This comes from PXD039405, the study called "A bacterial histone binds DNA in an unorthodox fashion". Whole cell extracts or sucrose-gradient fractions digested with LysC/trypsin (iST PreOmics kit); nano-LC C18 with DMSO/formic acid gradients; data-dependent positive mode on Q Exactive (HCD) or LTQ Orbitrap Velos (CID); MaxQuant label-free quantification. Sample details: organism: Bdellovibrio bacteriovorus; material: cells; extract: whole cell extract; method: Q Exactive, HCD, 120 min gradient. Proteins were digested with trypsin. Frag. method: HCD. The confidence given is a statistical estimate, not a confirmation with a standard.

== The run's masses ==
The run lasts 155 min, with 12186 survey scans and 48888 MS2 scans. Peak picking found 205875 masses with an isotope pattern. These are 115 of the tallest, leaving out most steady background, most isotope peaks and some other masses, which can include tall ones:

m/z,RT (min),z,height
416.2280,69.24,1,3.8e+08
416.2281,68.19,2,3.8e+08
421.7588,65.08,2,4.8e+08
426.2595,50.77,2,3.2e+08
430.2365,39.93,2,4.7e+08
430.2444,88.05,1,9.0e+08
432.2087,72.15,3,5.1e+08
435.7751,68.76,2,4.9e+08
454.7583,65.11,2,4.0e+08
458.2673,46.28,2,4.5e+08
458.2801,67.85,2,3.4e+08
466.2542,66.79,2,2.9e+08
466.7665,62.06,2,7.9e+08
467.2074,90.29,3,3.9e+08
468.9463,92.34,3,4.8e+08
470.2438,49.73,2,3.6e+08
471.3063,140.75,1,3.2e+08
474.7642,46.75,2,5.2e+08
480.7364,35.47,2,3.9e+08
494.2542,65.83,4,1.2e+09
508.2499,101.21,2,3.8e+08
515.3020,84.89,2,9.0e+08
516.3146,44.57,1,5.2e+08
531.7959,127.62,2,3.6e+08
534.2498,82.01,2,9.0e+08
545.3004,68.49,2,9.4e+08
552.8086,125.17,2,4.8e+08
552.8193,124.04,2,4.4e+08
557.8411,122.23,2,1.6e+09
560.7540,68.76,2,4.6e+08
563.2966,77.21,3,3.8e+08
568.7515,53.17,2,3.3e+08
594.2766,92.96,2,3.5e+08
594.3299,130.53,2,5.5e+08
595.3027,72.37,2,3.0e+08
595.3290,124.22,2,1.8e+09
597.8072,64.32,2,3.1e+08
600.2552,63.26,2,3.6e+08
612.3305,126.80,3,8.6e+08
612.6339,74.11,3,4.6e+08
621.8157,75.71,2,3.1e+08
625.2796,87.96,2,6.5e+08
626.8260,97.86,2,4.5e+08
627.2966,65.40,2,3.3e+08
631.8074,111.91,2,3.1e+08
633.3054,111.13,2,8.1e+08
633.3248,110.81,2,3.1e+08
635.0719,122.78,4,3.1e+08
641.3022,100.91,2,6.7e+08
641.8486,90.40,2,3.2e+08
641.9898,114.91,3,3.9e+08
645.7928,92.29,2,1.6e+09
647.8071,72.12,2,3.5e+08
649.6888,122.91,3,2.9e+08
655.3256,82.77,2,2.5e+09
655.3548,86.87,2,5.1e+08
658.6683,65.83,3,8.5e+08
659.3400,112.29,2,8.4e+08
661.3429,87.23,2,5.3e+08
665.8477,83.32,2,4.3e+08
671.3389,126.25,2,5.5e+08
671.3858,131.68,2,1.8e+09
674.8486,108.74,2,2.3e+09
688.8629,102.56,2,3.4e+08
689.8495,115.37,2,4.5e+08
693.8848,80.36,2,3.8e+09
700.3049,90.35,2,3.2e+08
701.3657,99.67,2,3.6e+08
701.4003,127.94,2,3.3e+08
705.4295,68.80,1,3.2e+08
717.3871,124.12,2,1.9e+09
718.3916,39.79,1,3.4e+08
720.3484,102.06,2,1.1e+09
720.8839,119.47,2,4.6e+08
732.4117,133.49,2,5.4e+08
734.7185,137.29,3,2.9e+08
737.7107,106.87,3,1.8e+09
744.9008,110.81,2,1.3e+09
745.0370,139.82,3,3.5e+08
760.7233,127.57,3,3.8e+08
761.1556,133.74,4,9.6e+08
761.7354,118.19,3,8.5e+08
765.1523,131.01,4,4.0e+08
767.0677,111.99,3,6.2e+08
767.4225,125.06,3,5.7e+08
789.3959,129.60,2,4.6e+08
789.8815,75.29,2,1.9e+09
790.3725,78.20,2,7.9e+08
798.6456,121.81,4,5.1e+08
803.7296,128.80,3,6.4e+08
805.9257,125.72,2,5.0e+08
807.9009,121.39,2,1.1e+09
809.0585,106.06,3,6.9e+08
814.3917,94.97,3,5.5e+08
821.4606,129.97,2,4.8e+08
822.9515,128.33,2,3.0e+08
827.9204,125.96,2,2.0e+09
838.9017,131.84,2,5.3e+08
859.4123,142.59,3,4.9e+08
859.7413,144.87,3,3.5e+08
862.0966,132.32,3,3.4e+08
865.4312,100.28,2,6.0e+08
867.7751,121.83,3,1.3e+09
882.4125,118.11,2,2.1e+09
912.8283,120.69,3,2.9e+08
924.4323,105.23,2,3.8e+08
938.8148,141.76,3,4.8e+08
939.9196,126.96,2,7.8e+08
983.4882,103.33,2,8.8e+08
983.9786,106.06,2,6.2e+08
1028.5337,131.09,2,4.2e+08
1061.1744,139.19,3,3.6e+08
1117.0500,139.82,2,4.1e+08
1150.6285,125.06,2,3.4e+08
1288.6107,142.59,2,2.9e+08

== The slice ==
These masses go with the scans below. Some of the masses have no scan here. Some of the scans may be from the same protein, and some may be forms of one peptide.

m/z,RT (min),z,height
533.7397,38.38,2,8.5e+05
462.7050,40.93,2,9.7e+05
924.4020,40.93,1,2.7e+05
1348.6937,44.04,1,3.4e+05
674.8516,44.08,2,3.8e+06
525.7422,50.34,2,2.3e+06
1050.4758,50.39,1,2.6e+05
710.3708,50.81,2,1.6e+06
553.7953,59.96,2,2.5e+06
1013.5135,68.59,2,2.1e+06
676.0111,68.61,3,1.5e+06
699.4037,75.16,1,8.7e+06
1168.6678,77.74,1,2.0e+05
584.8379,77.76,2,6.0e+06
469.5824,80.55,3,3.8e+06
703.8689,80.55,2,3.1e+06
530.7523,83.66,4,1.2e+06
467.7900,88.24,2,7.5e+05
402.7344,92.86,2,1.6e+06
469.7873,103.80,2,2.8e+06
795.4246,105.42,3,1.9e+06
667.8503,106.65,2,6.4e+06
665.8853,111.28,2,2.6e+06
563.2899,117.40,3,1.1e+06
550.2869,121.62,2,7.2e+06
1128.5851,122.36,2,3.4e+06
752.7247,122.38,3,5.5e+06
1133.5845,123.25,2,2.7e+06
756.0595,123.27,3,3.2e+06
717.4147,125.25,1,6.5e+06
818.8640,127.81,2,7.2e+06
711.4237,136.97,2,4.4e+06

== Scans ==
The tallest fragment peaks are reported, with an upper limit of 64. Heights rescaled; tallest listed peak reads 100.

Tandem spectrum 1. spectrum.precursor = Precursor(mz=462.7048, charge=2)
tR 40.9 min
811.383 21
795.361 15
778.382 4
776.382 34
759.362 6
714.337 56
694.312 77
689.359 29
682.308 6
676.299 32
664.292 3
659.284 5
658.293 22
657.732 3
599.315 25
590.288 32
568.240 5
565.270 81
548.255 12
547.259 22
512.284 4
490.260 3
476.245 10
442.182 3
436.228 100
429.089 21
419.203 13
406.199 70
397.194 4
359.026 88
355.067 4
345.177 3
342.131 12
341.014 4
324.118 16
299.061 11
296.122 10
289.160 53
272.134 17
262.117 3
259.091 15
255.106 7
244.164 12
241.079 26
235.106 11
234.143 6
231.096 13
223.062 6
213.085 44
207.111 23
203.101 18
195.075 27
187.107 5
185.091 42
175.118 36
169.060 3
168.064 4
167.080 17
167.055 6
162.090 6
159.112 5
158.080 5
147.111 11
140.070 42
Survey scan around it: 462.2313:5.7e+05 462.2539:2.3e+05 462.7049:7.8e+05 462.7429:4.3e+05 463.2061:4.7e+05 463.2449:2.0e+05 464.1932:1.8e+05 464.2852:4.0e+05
Assignment: ETEEFNR
How sure: 0.99
Protein: DNA 3'-5' helicase (Bd3139, Q6MIL6)
Fragment matches: {"175.12": "y1", "203.10": "a2", "213.09": "b2-18", "231.10": "b2", "241.08": "internal-EE-18", "259.09": "internal-EE", "262.12": "internal-FN", "272.13": "y2-17", "289.16": "y2", "342.13": "b3-18", "419.20": "y3-17", "436.23": "y3", "547.26": "y4-18", "565.27": "y4", "676.30": "y5-18", "694.31": "y5", "795.36": "y6"}

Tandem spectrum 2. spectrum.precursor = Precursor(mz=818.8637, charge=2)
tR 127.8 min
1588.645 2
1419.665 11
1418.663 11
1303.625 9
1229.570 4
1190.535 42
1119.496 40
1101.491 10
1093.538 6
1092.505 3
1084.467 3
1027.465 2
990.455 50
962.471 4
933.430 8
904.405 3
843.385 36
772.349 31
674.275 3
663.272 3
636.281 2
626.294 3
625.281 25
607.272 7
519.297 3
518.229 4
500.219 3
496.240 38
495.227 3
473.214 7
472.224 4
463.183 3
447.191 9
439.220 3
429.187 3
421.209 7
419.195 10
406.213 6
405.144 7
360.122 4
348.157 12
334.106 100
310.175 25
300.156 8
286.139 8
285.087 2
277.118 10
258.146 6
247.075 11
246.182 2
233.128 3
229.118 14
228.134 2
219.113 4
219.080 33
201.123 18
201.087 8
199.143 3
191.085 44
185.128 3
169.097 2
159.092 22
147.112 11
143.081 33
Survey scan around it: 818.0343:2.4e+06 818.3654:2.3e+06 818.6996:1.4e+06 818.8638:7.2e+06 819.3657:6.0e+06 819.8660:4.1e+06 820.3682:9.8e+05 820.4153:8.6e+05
Assignment: SMDLAEFAFEGEYK
How sure: 0.99
Protein: Porin (Bd0574, Q6MQA4)
Fragment matches: {"147.11": "y1", "185.13": "internal-LA", "191.09": "a2", "201.09": "internal-AE", "201.12": "internal-DL-28", "219.08": "b2", "219.11": "internal-FA", "229.12": "internal-DL", "247.08": "internal-MD", "277.12": "internal-EF", "300.16": "internal-DLA", "310.18": "y2", "334.11": "b3", "348.16": "internal-AEF", "419.20": "a4", "421.21": "y3-18", "439.22": "y3", "447.19": "b4", "463.18": "internal-FEGE", "495.23": "internal-EFAF", "496.24": "y4", "500.22": "b5-18", "518.23": "b5", "607.27": "y5-18", "625.28": "y5", "772.35": "y6", "843.39": "y7", "990.46": "y8", "1101.49": "y9-18", "1119.50": "y9", "1190.54": "y10", "1303.63": "y11"}

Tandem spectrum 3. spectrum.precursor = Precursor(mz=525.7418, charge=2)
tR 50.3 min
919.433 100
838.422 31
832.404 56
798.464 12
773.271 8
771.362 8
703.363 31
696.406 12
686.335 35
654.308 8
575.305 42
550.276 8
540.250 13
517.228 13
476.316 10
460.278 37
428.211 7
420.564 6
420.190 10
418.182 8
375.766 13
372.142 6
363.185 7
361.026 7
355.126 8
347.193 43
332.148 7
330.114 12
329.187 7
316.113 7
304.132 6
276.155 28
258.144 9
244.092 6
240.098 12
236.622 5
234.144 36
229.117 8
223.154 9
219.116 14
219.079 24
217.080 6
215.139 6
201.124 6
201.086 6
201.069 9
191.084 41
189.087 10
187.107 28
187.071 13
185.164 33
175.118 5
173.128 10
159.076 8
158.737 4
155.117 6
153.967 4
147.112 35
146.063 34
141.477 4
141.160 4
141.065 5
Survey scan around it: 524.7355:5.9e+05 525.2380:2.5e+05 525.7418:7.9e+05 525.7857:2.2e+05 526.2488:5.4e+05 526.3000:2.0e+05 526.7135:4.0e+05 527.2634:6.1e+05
Assignment: MSEQDLAEK
How sure: 0.99
Protein: DNA 3'-5' helicase (Bd3139, Q6MIL6)
Fragment matches: {"147.11": "y1", "189.09": "internal-SE-28", "191.08": "a2", "201.07": "b2-18", "201.09": "internal-AE", "201.12": "internal-DL-28", "217.08": "internal-SE", "219.08": "b2", "229.12": "internal-DL", "244.09": "internal-QD", "258.14": "y2-18", "276.16": "y2", "329.19": "y3-18", "330.11": "b3-18", "347.19": "y3", "428.21": "internal-QDLA", "460.28": "y4", "517.23": "parent-17(2+)", "575.31": "y5", "686.34": "y6-17", "703.36": "y6", "832.40": "y7", "919.43": "y8"}

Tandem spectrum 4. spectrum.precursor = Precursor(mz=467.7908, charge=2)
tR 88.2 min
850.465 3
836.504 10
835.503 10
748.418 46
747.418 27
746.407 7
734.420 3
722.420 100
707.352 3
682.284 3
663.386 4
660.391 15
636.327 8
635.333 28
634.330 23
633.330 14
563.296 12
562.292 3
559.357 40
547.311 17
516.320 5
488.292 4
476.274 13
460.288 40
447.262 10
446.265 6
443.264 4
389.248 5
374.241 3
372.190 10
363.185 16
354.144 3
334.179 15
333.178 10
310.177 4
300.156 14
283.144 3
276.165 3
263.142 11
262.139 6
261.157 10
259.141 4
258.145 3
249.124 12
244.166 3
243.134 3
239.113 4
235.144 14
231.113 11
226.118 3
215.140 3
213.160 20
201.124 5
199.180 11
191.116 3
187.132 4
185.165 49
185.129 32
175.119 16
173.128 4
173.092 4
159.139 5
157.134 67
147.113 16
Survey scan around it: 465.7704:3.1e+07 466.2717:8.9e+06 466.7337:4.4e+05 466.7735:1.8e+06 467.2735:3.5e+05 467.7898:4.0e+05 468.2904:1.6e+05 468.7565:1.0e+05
Assignment: VLYVALTR
How sure: 0.99
Protein: DNA 3'-5' helicase (Bd3139, Q6MIL6)
Fragment matches: {"175.12": "y1", "185.17": "a2", "213.16": "b2", "259.14": "y2-17", "276.17": "y2", "334.18": "internal-YVA", "389.25": "y3", "443.26": "y4-17", "447.26": "internal-LYVA", "460.29": "y4", "559.36": "y5", "722.42": "y6", "835.50": "y7", "836.50": "y7 13C"}

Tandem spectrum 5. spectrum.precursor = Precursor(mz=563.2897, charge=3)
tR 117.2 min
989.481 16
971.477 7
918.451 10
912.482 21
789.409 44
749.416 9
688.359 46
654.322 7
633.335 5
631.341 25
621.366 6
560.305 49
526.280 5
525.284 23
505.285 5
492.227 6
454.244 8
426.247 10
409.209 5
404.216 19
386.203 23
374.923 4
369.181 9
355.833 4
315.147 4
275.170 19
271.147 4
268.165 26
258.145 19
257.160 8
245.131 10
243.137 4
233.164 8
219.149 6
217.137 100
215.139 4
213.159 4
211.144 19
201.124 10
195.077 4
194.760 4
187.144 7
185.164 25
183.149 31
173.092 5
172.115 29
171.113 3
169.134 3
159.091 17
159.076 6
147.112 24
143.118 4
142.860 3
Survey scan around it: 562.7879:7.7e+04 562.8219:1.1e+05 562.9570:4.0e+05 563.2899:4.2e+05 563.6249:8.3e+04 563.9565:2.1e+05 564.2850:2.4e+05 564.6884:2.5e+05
Assignment: MIPLGWAETGAGVEQK at M+1
How sure: 0.99
Protein: Porin (Bd0574, Q6MQA4)
Fragment matches: {"143.12": "internal-LG-28", "147.11": "y1", "159.08": "internal-TG", "159.09": "imm W", "171.11": "internal-LG", "183.15": "internal-IP-28", "211.14": "internal-IP", "217.14": "a2", "243.14": "y4-18(2+)", "245.13": "b2", "257.16": "y2-18", "258.15": "y2-17", "268.17": "internal-PLG", "275.17": "y2", "315.15": "internal-GWA", "386.20": "y3-18", "404.22": "y3", "454.24": "internal-PLGW", "525.28": "internal-PLGWA", "560.31": "y5", "631.34": "y6", "654.32": "internal-PLGWAE", "688.36": "y7", "789.41": "y8", "918.45": "y9", "971.48": "y10-18", "989.48": "y10"}

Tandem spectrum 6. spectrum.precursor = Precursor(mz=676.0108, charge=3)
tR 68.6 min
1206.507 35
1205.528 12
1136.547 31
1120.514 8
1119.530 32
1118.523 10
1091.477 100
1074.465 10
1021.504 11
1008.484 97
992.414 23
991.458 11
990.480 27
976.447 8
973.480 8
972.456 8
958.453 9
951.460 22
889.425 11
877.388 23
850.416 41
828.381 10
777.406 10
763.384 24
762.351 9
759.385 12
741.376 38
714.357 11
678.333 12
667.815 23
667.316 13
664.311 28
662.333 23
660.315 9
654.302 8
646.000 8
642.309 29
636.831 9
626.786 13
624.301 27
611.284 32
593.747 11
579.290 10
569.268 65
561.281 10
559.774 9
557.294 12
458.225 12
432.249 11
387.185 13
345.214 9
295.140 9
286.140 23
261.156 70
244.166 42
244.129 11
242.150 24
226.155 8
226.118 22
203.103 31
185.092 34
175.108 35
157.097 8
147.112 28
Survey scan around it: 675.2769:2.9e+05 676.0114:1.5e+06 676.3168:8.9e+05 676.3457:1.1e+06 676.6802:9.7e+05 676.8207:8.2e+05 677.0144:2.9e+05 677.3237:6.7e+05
Assignment: TTTTTTAVLQGTSTTESTPK
How sure: 0.99
Protein: Porin (Bd0574, Q6MQA4)
Fragment matches: {"147.11": "y1", "175.11": "a2", "185.09": "b2-18", "203.10": "b2", "226.16": "y2-18", "242.15": "internal-LQ", "244.17": "y2", "286.14": "b3-18", "345.21": "y3", "387.19": "b4-18", "432.25": "y4", "559.77": "y11-18(2+)", "561.28": "y5", "660.32": "b7-18", "662.33": "y6", "678.33": "b7", "759.39": "b8-18", "763.38": "y7", "777.41": "b8", "850.42": "y8", "951.46": "y9", "990.48": "y10-18", "991.46": "y10-17", "1008.48": "y10", "1118.52": "y11-18", "1119.53": "y11-17", "1136.55": "y11"}

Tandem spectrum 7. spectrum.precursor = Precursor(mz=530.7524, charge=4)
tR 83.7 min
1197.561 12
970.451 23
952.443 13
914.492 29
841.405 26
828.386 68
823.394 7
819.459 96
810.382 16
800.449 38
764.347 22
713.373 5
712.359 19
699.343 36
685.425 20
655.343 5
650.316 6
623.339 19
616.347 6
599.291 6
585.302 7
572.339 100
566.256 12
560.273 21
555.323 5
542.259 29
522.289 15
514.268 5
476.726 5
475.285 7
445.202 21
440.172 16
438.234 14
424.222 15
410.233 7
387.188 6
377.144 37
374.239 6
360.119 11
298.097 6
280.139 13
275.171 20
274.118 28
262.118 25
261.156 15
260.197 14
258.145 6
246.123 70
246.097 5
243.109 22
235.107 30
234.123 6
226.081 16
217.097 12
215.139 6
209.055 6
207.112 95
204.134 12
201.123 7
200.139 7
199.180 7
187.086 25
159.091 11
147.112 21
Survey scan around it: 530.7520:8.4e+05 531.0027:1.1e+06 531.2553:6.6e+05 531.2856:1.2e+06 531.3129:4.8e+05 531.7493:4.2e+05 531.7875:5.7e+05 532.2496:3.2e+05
Assignment: SWAAHC[Carbamidomethyl]PLNLEEGLHEEK
How sure: 0.90
Protein: DNA 3'-5' helicase (Bd3139, Q6MIL6)
Fragment matches: {"147.11": "y1", "159.09": "imm W", "246.12": "a2", "258.15": "y2-18", "274.12": "b2", "280.14": "internal-AAH", "387.19": "y3-18", "440.17": "internal-AAHC[Carbamidomethyl]", "476.73": "y8-18(2+)", "542.26": "y4", "599.29": "y10(2+)", "655.34": "y5", "712.36": "y6", "823.39": "y7-18", "841.41": "y7", "952.44": "y8-18", "970.45": "y8", "1197.56": "y10"}
Likely co-fragmented peptide: FNDLPTLNK [z=2] - y2 261.16, b2 262.12, y3 374.24, b3 377.14, y4 475.29, y5 572.34, y6 685.43, y7 800.45, y8 914.49

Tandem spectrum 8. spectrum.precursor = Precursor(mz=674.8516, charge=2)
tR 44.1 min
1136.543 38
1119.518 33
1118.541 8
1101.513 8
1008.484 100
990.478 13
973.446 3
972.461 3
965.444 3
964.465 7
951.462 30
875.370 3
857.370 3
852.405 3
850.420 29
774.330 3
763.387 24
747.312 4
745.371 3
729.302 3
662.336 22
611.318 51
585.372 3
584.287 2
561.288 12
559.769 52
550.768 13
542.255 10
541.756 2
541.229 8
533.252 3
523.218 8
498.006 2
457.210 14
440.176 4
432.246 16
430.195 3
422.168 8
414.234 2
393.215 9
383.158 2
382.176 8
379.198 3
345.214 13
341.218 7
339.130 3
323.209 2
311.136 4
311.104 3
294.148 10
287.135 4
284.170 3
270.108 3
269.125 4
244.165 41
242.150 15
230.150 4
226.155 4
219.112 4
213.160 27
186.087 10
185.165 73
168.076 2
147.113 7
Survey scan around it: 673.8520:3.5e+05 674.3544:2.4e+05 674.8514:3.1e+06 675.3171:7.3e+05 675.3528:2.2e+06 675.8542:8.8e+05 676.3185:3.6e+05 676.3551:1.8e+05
Relative to scan 6, the neutral mass is about 677.32 Da lighter. Recurring here: scan 6's y4, y5, y6, y7, y8, y9, y10 and y11.
Assignment: VLQGTSTTESTPK
How sure: 0.99
Protein: Porin (Bd0574, Q6MQA4)
Fragment matches: {"147.11": "y1", "185.17": "a2", "186.09": "internal-QG", "213.16": "b2", "226.16": "y2-18", "242.15": "internal-LQ", "244.17": "y2", "269.13": "internal-QGT-18", "287.14": "internal-QGT", "323.21": "b3-18", "341.22": "b3", "345.21": "y3", "414.23": "y4-18", "432.25": "y4", "559.77": "y11-18(2+)", "561.29": "y5", "662.34": "y6", "745.37": "y7-18", "763.39": "y7", "850.42": "y8", "951.46": "y9", "990.48": "y10-18", "1008.48": "y10", "1118.54": "y11-18", "1119.52": "y11-17", "1136.54": "y11"}

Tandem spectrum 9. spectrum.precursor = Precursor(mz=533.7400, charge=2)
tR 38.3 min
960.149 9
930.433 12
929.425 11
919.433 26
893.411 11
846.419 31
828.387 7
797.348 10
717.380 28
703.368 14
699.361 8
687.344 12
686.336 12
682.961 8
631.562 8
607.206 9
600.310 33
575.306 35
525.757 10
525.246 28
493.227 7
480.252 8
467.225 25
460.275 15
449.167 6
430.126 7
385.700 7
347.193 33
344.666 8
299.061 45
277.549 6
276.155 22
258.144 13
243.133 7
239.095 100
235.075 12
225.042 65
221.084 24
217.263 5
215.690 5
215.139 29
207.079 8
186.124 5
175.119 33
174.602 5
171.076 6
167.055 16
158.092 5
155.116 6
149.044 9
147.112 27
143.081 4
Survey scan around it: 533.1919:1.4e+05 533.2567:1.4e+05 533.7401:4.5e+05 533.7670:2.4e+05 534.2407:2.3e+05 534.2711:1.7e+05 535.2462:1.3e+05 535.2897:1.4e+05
Relative to scan 3, this peptide measures about 16.00 Da heavier. Recurring here: scan 3's y1, y2, y3, y4, y5, y6 and y8. Moved by the same mass: that scan's b2 to 235.08.
Assignment: M[Oxidation]SEQDLAEK
How sure: 0.99
Protein: DNA 3'-5' helicase (Bd3139, Q6MIL6)
Fragment matches: {"147.11": "y1", "171.08": "b2-64", "207.08": "a2", "235.08": "b2", "258.14": "y2-18", "276.16": "y2", "347.19": "y3", "460.28": "y4", "575.31": "y5", "607.21": "b5", "686.34": "y6-17", "703.37": "y6", "919.43": "y8"}

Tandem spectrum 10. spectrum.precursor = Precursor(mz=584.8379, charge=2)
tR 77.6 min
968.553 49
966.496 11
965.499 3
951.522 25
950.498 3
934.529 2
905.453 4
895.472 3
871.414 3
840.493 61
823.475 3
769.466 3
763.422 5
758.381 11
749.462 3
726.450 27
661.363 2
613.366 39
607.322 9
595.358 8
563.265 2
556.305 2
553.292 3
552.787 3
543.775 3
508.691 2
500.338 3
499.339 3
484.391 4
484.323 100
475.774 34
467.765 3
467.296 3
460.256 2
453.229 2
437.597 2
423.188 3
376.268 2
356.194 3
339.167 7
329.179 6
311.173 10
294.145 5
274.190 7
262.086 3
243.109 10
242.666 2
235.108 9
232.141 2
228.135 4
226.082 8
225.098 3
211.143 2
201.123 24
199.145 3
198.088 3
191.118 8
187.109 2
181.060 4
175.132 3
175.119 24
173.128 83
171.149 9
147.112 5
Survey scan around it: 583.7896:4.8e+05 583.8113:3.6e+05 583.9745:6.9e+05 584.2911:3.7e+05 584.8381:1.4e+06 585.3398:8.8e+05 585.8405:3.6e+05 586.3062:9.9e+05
Assignment: TVQNLEPIVR
How sure: 0.99
Protein: Porin (Bd0574, Q6MQA4)
Fragment matches: {"173.13": "a2", "175.12": "y1", "201.12": "b2", "211.14": "internal-PI", "228.14": "internal-VQ", "243.11": "internal-QN", "274.19": "y2", "311.17": "b3-18", "329.18": "b3", "356.19": "internal-QNL", "467.30": "y4-17", "475.77": "y8-18(2+)", "484.32": "y4", "556.31": "b5", "595.36": "y5-18", "613.37": "y5", "726.45": "y6", "840.49": "y7", "951.52": "y8-17", "968.55": "y8"}

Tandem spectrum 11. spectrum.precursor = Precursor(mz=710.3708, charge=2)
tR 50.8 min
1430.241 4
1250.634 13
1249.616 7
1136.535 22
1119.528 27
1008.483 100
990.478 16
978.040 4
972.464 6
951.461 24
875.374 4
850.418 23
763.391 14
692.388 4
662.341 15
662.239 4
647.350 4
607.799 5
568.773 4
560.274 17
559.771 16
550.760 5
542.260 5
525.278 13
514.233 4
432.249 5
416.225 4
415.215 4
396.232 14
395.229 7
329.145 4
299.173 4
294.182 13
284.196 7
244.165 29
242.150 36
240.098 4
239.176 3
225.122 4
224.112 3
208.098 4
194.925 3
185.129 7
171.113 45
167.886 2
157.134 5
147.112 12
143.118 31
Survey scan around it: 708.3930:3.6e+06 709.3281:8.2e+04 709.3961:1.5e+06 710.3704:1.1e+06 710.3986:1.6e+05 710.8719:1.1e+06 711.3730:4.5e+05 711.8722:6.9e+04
Compared with scan 8, this peptide measures about 71.04 Da heavier. The peaks in common include that scan's y2, y4, y6, y7, y8, y9, y10 and y11. Shifted by that mass: that scan's b2 to 284.20 (b3 here).
Assignment: AVLQGTSTTESTPK
How sure: 0.99
Protein: Porin (Bd0574, Q6MQA4)
Fragment matches: {"143.12": "a2", "147.11": "y1", "171.11": "b2", "242.15": "internal-LQ", "244.17": "y2", "284.20": "b3", "299.17": "internal-LQG", "395.23": "b4-17", "415.22": "y4-17", "432.25": "y4", "559.77": "y11-18(2+)", "560.27": "y11-18(2+) 13C", "568.77": "y11(2+)", "662.34": "y6", "763.39": "y7", "850.42": "y8", "951.46": "y9", "990.48": "y10-18", "1008.48": "y10", "1119.53": "y11-17", "1136.54": "y11", "1249.62": "y12"}

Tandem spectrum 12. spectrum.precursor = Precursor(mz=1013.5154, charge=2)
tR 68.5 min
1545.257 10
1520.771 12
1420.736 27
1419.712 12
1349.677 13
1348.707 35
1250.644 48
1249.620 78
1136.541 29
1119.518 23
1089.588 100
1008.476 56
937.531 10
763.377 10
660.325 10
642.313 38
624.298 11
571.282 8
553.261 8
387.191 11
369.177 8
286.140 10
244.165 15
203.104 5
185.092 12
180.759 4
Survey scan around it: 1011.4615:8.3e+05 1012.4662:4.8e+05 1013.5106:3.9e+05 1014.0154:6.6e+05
The same neutral mass as scan 6, in a different charge state and at about the same time. Shared peaks include scan 6's b2, y2, y7, y10 and y11.
Assignment: TTTTTTAVLQGTSTTESTPK
How sure: 0.90
Protein: Porin (Bd0574, Q6MQA4)
Fragment matches: {"185.09": "b2-18", "203.10": "b2", "244.17": "y2", "286.14": "b3-18", "387.19": "b4-18", "660.33": "b7-18", "763.38": "y7", "1008.48": "y10", "1119.52": "y11-17", "1136.54": "y11", "1249.62": "y12", "1348.71": "y13", "1419.71": "y14", "1520.77": "y15"}

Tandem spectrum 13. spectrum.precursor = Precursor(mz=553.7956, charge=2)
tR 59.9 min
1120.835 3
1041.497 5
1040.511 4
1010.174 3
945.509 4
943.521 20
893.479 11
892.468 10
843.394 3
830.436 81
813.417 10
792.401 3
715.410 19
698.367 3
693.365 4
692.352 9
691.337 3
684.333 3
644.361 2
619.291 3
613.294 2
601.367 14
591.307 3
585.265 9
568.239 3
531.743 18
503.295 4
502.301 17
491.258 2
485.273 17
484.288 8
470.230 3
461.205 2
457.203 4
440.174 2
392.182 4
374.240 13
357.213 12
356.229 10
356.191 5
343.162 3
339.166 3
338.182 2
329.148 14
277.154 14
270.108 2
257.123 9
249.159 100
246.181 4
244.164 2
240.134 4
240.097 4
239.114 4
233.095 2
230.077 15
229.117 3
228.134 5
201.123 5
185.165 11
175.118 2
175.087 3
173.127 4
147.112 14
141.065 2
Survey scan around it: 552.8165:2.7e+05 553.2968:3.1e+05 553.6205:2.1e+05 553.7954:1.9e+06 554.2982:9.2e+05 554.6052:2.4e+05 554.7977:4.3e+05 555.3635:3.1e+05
Assignment: YLDNVQQVK
How sure: 0.99
Protein: DNA 3'-5' helicase (Bd3139, Q6MIL6)
Fragment matches: {"147.11": "y1", "201.12": "internal-LD-28", "228.13": "internal-VQ", "229.12": "internal-LD", "230.08": "internal-DN", "246.18": "y2", "249.16": "a2", "257.12": "internal-QQ", "277.15": "b2", "329.15": "internal-DNV", "343.16": "internal-LDN", "356.19": "internal-VQQ", "356.23": "y3-18", "357.21": "y3-17", "374.24": "y3", "392.18": "b3", "457.20": "internal-DNVQ", "484.29": "y4-18", "485.27": "y4-17", "502.30": "y4", "601.37": "y5", "715.41": "y6", "813.42": "y7-17", "830.44": "y7", "843.39": "b7-18", "943.52": "y8"}

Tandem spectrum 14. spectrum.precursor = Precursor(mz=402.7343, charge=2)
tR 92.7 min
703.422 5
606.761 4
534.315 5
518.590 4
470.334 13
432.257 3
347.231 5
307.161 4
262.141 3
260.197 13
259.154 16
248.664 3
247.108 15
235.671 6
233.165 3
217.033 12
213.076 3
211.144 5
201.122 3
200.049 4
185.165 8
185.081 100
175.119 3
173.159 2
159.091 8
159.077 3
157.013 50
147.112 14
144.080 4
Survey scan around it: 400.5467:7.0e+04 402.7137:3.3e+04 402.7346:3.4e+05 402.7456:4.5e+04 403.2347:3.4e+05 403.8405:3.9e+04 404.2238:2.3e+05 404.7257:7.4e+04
Assignment: TGLWSLK
How sure: 0.80
Protein: DNA 3'-5' helicase (Bd3139, Q6MIL6), if the peptide is right
Fragment matches: {"147.11": "y1", "159.08": "b2", "159.09": "imm W", "260.20": "y2", "347.23": "y3", "703.42": "y6"}

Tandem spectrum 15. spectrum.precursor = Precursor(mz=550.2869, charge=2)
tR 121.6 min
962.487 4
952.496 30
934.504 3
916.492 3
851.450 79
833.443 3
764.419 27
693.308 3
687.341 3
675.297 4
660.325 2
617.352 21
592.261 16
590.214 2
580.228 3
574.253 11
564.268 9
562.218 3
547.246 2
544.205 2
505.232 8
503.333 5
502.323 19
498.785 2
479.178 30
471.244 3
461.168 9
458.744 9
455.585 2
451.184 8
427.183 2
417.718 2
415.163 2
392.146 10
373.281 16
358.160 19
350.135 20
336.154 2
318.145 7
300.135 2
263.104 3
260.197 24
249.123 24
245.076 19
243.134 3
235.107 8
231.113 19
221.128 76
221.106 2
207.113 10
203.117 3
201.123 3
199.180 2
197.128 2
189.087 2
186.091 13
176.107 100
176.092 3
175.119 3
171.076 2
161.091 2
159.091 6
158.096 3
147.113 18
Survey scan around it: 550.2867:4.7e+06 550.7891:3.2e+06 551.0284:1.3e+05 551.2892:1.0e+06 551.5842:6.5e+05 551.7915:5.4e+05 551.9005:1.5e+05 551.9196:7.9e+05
Assignment: FTSFDELLK
How sure: 0.99
Protein: DNA 3'-5' helicase (Bd3139, Q6MIL6)
Fragment matches: {"147.11": "y1", "161.09": "internal-TS-28", "171.08": "internal-TS-18", "189.09": "internal-TS", "207.11": "internal-SF-28", "221.13": "a2", "231.11": "b2-18", "235.11": "internal-SF", "243.13": "internal-EL", "245.08": "internal-DE", "249.12": "b2", "260.20": "y2", "263.10": "internal-FD", "318.15": "b3-18", "336.15": "b3", "350.14": "internal-SFD", "358.16": "internal-DEL", "373.28": "y3", "392.15": "internal-FDE", "417.72": "y7-17(2+)", "451.18": "internal-TSFD", "471.24": "internal-DELL", "479.18": "internal-SFDE", "502.32": "y4", "505.23": "internal-FDEL", "617.35": "y5", "764.42": "y6", "833.44": "y7-18", "851.45": "y7", "952.50": "y8"}

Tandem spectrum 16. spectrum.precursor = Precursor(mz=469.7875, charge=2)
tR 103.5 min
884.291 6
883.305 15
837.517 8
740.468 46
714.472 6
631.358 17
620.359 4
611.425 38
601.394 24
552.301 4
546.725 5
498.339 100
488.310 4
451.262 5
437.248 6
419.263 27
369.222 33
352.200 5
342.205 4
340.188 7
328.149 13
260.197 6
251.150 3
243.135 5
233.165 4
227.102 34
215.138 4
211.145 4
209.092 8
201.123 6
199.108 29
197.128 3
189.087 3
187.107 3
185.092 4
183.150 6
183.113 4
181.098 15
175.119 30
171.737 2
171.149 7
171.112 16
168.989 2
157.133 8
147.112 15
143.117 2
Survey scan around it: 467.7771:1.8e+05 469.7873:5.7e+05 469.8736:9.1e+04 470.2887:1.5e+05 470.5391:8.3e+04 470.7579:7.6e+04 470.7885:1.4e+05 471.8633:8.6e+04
Assignment: TPELPLLR
How sure: 0.99
Protein: DNA 3'-5' helicase (Bd3139, Q6MIL6)
Fragment matches: {"171.11": "a2", "175.12": "y1", "181.10": "b2-18", "183.15": "internal-LP-28", "199.11": "b2", "209.09": "internal-PE-18", "211.15": "internal-LP", "215.14": "internal-EL-28", "227.10": "internal-PE", "243.14": "internal-EL", "328.15": "b3", "340.19": "internal-PEL", "419.26": "y7(2+)", "498.34": "y4", "611.43": "y5", "740.47": "y6", "837.52": "y7"}

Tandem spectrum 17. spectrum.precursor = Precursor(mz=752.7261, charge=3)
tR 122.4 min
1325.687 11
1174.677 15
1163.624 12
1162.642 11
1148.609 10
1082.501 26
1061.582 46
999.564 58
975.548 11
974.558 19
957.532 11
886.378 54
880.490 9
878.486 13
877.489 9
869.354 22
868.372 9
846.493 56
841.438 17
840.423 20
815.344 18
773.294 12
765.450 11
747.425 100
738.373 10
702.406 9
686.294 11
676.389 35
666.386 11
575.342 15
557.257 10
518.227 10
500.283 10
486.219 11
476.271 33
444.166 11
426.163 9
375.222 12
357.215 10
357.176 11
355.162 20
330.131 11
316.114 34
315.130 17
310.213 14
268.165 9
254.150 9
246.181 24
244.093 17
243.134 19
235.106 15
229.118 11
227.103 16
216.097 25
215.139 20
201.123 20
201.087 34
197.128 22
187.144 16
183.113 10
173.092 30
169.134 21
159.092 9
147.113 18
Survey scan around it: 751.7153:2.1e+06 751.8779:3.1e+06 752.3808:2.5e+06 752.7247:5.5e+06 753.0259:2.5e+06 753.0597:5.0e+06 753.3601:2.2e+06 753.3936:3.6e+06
Assignment: IENEAEEAPVLSQVATVTEVK
How sure: 0.99
Protein: Porin (Bd0574, Q6MQA4)
Fragment matches: {"147.11": "y1", "169.13": "internal-PV-28", "173.09": "internal-AT", "183.11": "internal-LS-18", "197.13": "internal-PV", "201.12": "internal-LS", "215.14": "a2", "216.10": "internal-SQ", "229.12": "internal-EV", "243.13": "b2", "244.09": "internal-EN", "246.18": "y2", "268.17": "internal-APV", "310.21": "internal-PVL", "315.13": "internal-NEA", "330.13": "internal-EAE", "357.18": "b3", "357.22": "y3-18", "375.22": "y3", "476.27": "y4", "486.22": "b4", "557.26": "b5", "575.34": "y5", "676.39": "y6", "686.29": "b6", "747.43": "y7", "815.34": "b7", "846.49": "y8", "868.37": "b8-18", "869.35": "b8-17", "886.38": "b8", "957.53": "y9-17", "974.56": "y9", "1061.58": "y10", "1082.50": "b10", "1174.68": "y11"}
Likely co-fragmented peptide: AEDFNPEQYYPHVTLGFTK [z=3] - b2 201.09, b3 316.11, y6 666.39, y7 765.45, y9 999.56, y11 1325.69

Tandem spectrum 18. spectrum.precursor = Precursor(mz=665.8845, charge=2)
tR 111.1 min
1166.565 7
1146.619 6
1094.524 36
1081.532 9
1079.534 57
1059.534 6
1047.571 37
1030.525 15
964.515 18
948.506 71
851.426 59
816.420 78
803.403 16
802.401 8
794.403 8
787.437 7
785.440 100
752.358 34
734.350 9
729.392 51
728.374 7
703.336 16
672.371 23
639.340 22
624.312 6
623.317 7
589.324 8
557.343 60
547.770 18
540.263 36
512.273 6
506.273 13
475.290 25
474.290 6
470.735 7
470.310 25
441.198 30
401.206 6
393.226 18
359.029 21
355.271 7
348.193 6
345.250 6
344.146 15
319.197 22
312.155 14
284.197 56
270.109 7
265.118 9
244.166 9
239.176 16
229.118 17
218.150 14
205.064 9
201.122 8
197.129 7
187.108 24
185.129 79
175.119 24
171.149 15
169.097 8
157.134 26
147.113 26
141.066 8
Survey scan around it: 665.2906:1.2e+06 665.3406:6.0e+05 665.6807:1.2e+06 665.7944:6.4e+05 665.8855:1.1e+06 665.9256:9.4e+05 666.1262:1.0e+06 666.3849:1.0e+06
Assignment: LAVVYPVDEVVK
How sure: 0.99
Protein: DNA 3'-5' helicase (Bd3139, Q6MIL6)
Fragment matches: {"147.11": "y1", "157.13": "a2", "185.13": "b2", "284.20": "b3", "312.16": "internal-PVD", "344.15": "internal-VDE", "345.25": "y3", "393.23": "y7(2+)", "441.20": "internal-PVDE", "474.29": "y4", "540.26": "internal-PVDEV", "589.32": "y5", "639.34": "internal-PVDEVV", "785.44": "y7", "948.51": "y8", "1047.57": "y9"}
Likely co-fragmented peptide: DGILHSEVIDVSGDSPVVR [z=3] - y1 175.12, y4 470.31, y5 557.34, b6 623.32, y6 672.37, y7 729.39, b7 752.36, y8 816.42, b8 851.43, b9 964.52, b10 1079.53

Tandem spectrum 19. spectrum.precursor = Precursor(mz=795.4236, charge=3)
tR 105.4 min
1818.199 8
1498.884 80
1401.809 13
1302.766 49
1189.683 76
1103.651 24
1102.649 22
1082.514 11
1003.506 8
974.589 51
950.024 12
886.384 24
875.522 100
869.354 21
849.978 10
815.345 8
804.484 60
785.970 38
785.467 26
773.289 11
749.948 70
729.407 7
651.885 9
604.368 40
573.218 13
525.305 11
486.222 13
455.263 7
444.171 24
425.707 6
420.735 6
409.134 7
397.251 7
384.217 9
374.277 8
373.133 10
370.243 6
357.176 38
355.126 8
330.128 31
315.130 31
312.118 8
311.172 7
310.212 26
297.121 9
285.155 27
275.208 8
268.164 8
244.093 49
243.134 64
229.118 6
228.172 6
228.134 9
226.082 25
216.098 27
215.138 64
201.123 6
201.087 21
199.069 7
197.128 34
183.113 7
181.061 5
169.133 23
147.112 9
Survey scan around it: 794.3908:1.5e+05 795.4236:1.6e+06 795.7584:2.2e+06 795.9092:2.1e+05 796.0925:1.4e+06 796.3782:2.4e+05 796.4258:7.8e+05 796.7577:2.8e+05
Relative to scan 17, this peptide measures about 128.09 Da heavier. Recurring here: scan 17's b2, b3, b4, b7, b8, b10 and y1. Shifted by that mass: scan 17's y2 to 374.28 (y3 here), y4 to 604.37 (y5 here), y6 to 804.48 (y7 here), y7 to 875.52 (y8 here), y8 to 974.59 (y9 here).
Assignment: IENEAEEAPVLSQVATVTEVKK
How sure: 0.99
Protein: Porin (Bd0574, Q6MQA4)
Fragment matches: {"147.11": "y1", "169.13": "internal-PV-28", "183.11": "internal-LS-18", "197.13": "internal-PV", "201.09": "internal-EA", "201.12": "internal-LS", "215.14": "a2", "216.10": "internal-SQ", "226.08": "internal-EN-18", "228.13": "internal-QV", "228.17": "internal-VK", "229.12": "internal-EV", "243.13": "b2", "244.09": "internal-EN", "268.16": "internal-APV", "275.21": "y2", "297.12": "internal-NEA-18", "310.21": "internal-PVL", "312.12": "internal-EAE-18", "315.13": "internal-NEA", "330.13": "internal-EAE", "355.13": "internal-ENE-18", "357.18": "b3", "373.13": "internal-ENE", "374.28": "y3", "444.17": "internal-ENEA", "486.22": "b4", "525.31": "internal-PVLSQ", "604.37": "y5", "651.89": "y12(2+)", "749.95": "y14(2+)", "785.47": "y15(2+)", "785.97": "y15(2+) 13C", "804.48": "y7", "815.35": "b7", "849.98": "y16(2+)", "869.35": "b8-17", "875.52": "y8", "886.38": "b8", "950.02": "y18(2+)", "974.59": "y9", "1082.51": "b10", "1102.65": "y10", "1103.65": "y10 13C", "1189.68": "y11", "1302.77": "y12", "1498.88": "y14"}

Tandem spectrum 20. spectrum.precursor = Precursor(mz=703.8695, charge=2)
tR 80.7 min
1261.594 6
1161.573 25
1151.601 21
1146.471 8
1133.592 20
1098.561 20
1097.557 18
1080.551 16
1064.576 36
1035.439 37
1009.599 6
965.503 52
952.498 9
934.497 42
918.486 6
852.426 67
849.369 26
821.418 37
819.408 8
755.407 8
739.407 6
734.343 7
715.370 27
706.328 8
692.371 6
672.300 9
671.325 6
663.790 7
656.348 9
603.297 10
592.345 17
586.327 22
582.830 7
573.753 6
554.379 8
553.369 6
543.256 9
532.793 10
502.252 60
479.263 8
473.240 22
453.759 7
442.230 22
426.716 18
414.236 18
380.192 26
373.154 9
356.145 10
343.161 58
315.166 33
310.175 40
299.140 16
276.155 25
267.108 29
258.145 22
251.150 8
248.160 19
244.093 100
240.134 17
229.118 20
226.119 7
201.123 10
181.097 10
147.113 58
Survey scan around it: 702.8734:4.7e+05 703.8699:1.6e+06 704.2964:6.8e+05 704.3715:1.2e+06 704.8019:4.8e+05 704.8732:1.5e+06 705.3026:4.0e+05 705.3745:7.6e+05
Assignment: GGEVVLHEIYYK
How sure: 0.99
Protein: Porin (Bd0574, Q6MQA4)
Fragment matches: {"147.11": "y1", "201.12": "internal-EV-28", "229.12": "internal-EV", "244.09": "b3", "251.15": "internal-LH", "267.11": "internal-HE", "310.18": "y2", "315.17": "a4", "343.16": "b4", "380.19": "internal-LHE", "414.24": "a5", "426.72": "y6(2+)", "442.23": "b5", "473.24": "y3", "479.26": "internal-VLHE", "532.79": "y8(2+)", "543.26": "internal-HEIY", "586.33": "y4", "692.37": "b7", "715.37": "y5", "821.42": "b8", "852.43": "y6", "934.50": "b9", "965.50": "y7", "1064.58": "y8", "1097.56": "b10", "1098.56": "b10 13C"}

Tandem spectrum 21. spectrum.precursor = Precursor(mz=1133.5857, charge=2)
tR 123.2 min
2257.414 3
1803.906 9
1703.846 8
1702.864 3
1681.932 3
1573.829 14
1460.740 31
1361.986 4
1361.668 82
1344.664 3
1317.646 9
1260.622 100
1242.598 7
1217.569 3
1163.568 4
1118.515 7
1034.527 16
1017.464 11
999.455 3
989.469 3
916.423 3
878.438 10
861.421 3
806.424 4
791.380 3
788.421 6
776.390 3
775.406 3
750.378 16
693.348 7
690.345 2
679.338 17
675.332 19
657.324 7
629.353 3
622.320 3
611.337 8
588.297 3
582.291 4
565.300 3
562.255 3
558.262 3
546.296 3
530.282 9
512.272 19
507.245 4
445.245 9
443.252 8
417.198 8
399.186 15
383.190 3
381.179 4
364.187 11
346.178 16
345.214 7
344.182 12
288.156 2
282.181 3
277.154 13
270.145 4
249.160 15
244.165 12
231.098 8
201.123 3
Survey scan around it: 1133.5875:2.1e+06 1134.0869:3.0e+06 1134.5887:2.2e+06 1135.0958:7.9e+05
Assignment: YISVTELVTPEGVQAGGGYTPK
How sure: 0.99
Protein: DNA 3'-5' helicase (Bd3139, Q6MIL6)
Fragment matches: {"201.12": "internal-IS", "231.10": "internal-TE", "244.17": "y2", "249.16": "a2", "270.15": "internal-SVT-18", "277.15": "b2", "288.16": "internal-SVT", "344.18": "internal-TEL", "345.21": "y3", "346.18": "b3-18", "364.19": "b3", "383.19": "internal-PEGV", "417.20": "internal-SVTE", "443.25": "internal-VTEL", "445.25": "b4-18", "546.30": "b5-18", "565.30": "y5", "582.29": "y12(2+)", "622.32": "y6", "675.33": "b6-18", "679.34": "y7", "693.35": "b6", "750.38": "y8", "788.42": "b7-18", "806.42": "b7", "878.44": "y9", "1034.53": "y11", "1163.57": "y12", "1242.60": "y13-18", "1260.62": "y13", "1361.67": "y14", "1460.74": "y15", "1573.83": "y16", "1702.86": "y17", "1803.91": "y18"}

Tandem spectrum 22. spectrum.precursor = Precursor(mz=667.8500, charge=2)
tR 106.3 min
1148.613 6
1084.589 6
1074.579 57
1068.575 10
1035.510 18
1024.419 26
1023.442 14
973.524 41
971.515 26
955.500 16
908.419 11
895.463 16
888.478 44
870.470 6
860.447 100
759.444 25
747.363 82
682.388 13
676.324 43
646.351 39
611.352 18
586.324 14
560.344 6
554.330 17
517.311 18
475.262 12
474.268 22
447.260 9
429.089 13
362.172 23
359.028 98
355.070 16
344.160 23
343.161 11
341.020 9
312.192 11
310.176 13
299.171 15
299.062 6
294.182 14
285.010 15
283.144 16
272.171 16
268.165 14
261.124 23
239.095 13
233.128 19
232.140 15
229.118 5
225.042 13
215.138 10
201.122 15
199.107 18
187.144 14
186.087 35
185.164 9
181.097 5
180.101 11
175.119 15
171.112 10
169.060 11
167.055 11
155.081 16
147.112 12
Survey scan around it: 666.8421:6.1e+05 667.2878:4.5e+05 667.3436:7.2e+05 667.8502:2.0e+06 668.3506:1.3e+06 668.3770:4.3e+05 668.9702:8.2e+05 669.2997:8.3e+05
Assignment: YPTILASDLEGR
How sure: 0.99
Protein: Porin (Bd0574, Q6MQA4)
Fragment matches: {"175.12": "y1", "232.14": "y2", "233.13": "a2", "261.12": "b2", "294.18": "internal-PTI-18", "312.19": "internal-PTI", "344.16": "b3-18", "362.17": "b3", "447.26": "a4", "474.27": "y4", "475.26": "b4", "586.32": "y11(2+)", "676.32": "y6", "747.36": "y7", "860.45": "y8", "973.52": "y9", "1074.58": "y10"}

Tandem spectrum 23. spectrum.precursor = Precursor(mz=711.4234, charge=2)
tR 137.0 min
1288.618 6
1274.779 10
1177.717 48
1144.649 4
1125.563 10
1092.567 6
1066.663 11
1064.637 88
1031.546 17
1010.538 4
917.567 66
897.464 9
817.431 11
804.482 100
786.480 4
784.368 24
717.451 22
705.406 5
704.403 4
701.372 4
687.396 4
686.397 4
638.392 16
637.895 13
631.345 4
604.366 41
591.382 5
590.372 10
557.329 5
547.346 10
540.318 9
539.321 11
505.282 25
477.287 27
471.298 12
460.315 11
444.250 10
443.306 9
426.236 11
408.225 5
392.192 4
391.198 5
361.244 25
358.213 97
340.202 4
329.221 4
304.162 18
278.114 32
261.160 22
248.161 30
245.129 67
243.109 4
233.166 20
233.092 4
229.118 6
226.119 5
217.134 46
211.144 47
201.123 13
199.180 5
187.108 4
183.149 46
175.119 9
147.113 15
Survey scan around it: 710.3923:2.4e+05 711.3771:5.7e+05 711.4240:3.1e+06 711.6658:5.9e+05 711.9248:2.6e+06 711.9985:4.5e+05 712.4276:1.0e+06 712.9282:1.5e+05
Assignment: FPLFISLGSVLTK
How sure: 0.99
Protein: Porin (Bd0574, Q6MQA4)
Fragment matches: {"147.11": "y1", "183.15": "internal-PL-28", "187.11": "internal-SV", "201.12": "internal-IS", "211.14": "internal-PL", "217.13": "a2", "233.17": "internal-LF-28", "245.13": "b2", "248.16": "y2", "261.16": "internal-LF", "340.20": "b3-18", "358.21": "b3", "361.24": "y3", "460.32": "y4", "471.30": "internal-PLFI", "477.29": "a4", "505.28": "b4", "547.35": "y5", "604.37": "y6", "637.90": "y12(2+)", "638.39": "y12(2+) 13C", "717.45": "y7", "786.48": "y8-18", "804.48": "y8", "917.57": "y9", "1064.64": "y10", "1177.72": "y11", "1274.78": "y12"}

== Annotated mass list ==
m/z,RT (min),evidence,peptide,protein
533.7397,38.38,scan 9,M[Oxidation]SEQDLAEK,DNA 3'-5' helicase (Q6MIL6)
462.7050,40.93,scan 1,ETEEFNR,DNA 3'-5' helicase (Q6MIL6)
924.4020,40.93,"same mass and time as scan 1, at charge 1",ETEEFNR,DNA 3'-5' helicase (Q6MIL6)
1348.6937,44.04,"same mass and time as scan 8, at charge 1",VLQGTSTTESTPK,Porin (Q6MQA4)
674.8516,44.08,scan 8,VLQGTSTTESTPK,Porin (Q6MQA4)
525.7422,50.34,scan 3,MSEQDLAEK,DNA 3'-5' helicase (Q6MIL6)
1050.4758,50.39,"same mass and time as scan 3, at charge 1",MSEQDLAEK,DNA 3'-5' helicase (Q6MIL6)
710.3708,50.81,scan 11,AVLQGTSTTESTPK,Porin (Q6MQA4)
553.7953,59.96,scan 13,YLDNVQQVK,DNA 3'-5' helicase (Q6MIL6)
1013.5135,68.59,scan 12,TTTTTTAVLQGTSTTESTPK,Porin (Q6MQA4)
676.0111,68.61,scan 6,TTTTTTAVLQGTSTTESTPK,Porin (Q6MQA4)
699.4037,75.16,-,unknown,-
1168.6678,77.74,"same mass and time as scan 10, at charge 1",TVQNLEPIVR,Porin (Q6MQA4)
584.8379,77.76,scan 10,TVQNLEPIVR,Porin (Q6MQA4)
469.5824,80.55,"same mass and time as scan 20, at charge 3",GGEVVLHEIYYK,Porin (Q6MQA4)
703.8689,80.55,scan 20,GGEVVLHEIYYK,Porin (Q6MQA4)
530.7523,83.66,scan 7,SWAAHC[Carbamidomethyl]PLNLEEGLHEEK,DNA 3'-5' helicase (Q6MIL6)
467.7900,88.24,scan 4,VLYVALTR,DNA 3'-5' helicase (Q6MIL6)
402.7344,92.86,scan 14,TGLWSLK (uncertain),"DNA 3'-5' helicase (Q6MIL6), if the peptide is right"
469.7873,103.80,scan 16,TPELPLLR,DNA 3'-5' helicase (Q6MIL6)
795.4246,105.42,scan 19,IENEAEEAPVLSQVATVTEVKK,Porin (Q6MQA4)
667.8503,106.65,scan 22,YPTILASDLEGR,Porin (Q6MQA4)
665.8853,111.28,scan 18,LAVVYPVDEVVK,DNA 3'-5' helicase (Q6MIL6)
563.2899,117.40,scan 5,MIPLGWAETGAGVEQK at M+1,Porin (Q6MQA4)
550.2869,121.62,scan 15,FTSFDELLK,DNA 3'-5' helicase (Q6MIL6)
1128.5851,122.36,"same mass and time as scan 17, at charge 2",IENEAEEAPVLSQVATVTEVK,Porin (Q6MQA4)
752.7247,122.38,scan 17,IENEAEEAPVLSQVATVTEVK,Porin (Q6MQA4)
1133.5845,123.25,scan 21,YISVTELVTPEGVQAGGGYTPK,DNA 3'-5' helicase (Q6MIL6)
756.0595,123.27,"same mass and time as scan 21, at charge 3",YISVTELVTPEGVQAGGGYTPK,DNA 3'-5' helicase (Q6MIL6)
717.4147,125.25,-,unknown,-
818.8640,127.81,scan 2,SMDLAEFAFEGEYK,Porin (Q6MQA4)
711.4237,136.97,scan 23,FPLFISLGSVLTK,Porin (Q6MQA4)

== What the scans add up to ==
- Scans 1, 3, 4, 7, 9, 13, 15, 16, 18 and 21: 9 peptides of DNA 3'-5' helicase (Bd3139, Q6MIL6). These scans cover residues 731-745, 762-779, 795-803, 819-840, 866-874, 890-897 and 963-983 of its 1007 residues. Scan 14 may belong here too.
- Scans 2, 5, 6, 8, 10, 11, 12, 17, 19, 20, 22 and 23: 11 peptides of Porin (Bd0574, Q6MQA4). These scans cover residues 21-62, 85-94, 96-109, 149-160, 175-187 and 191-218 of its 448 residues.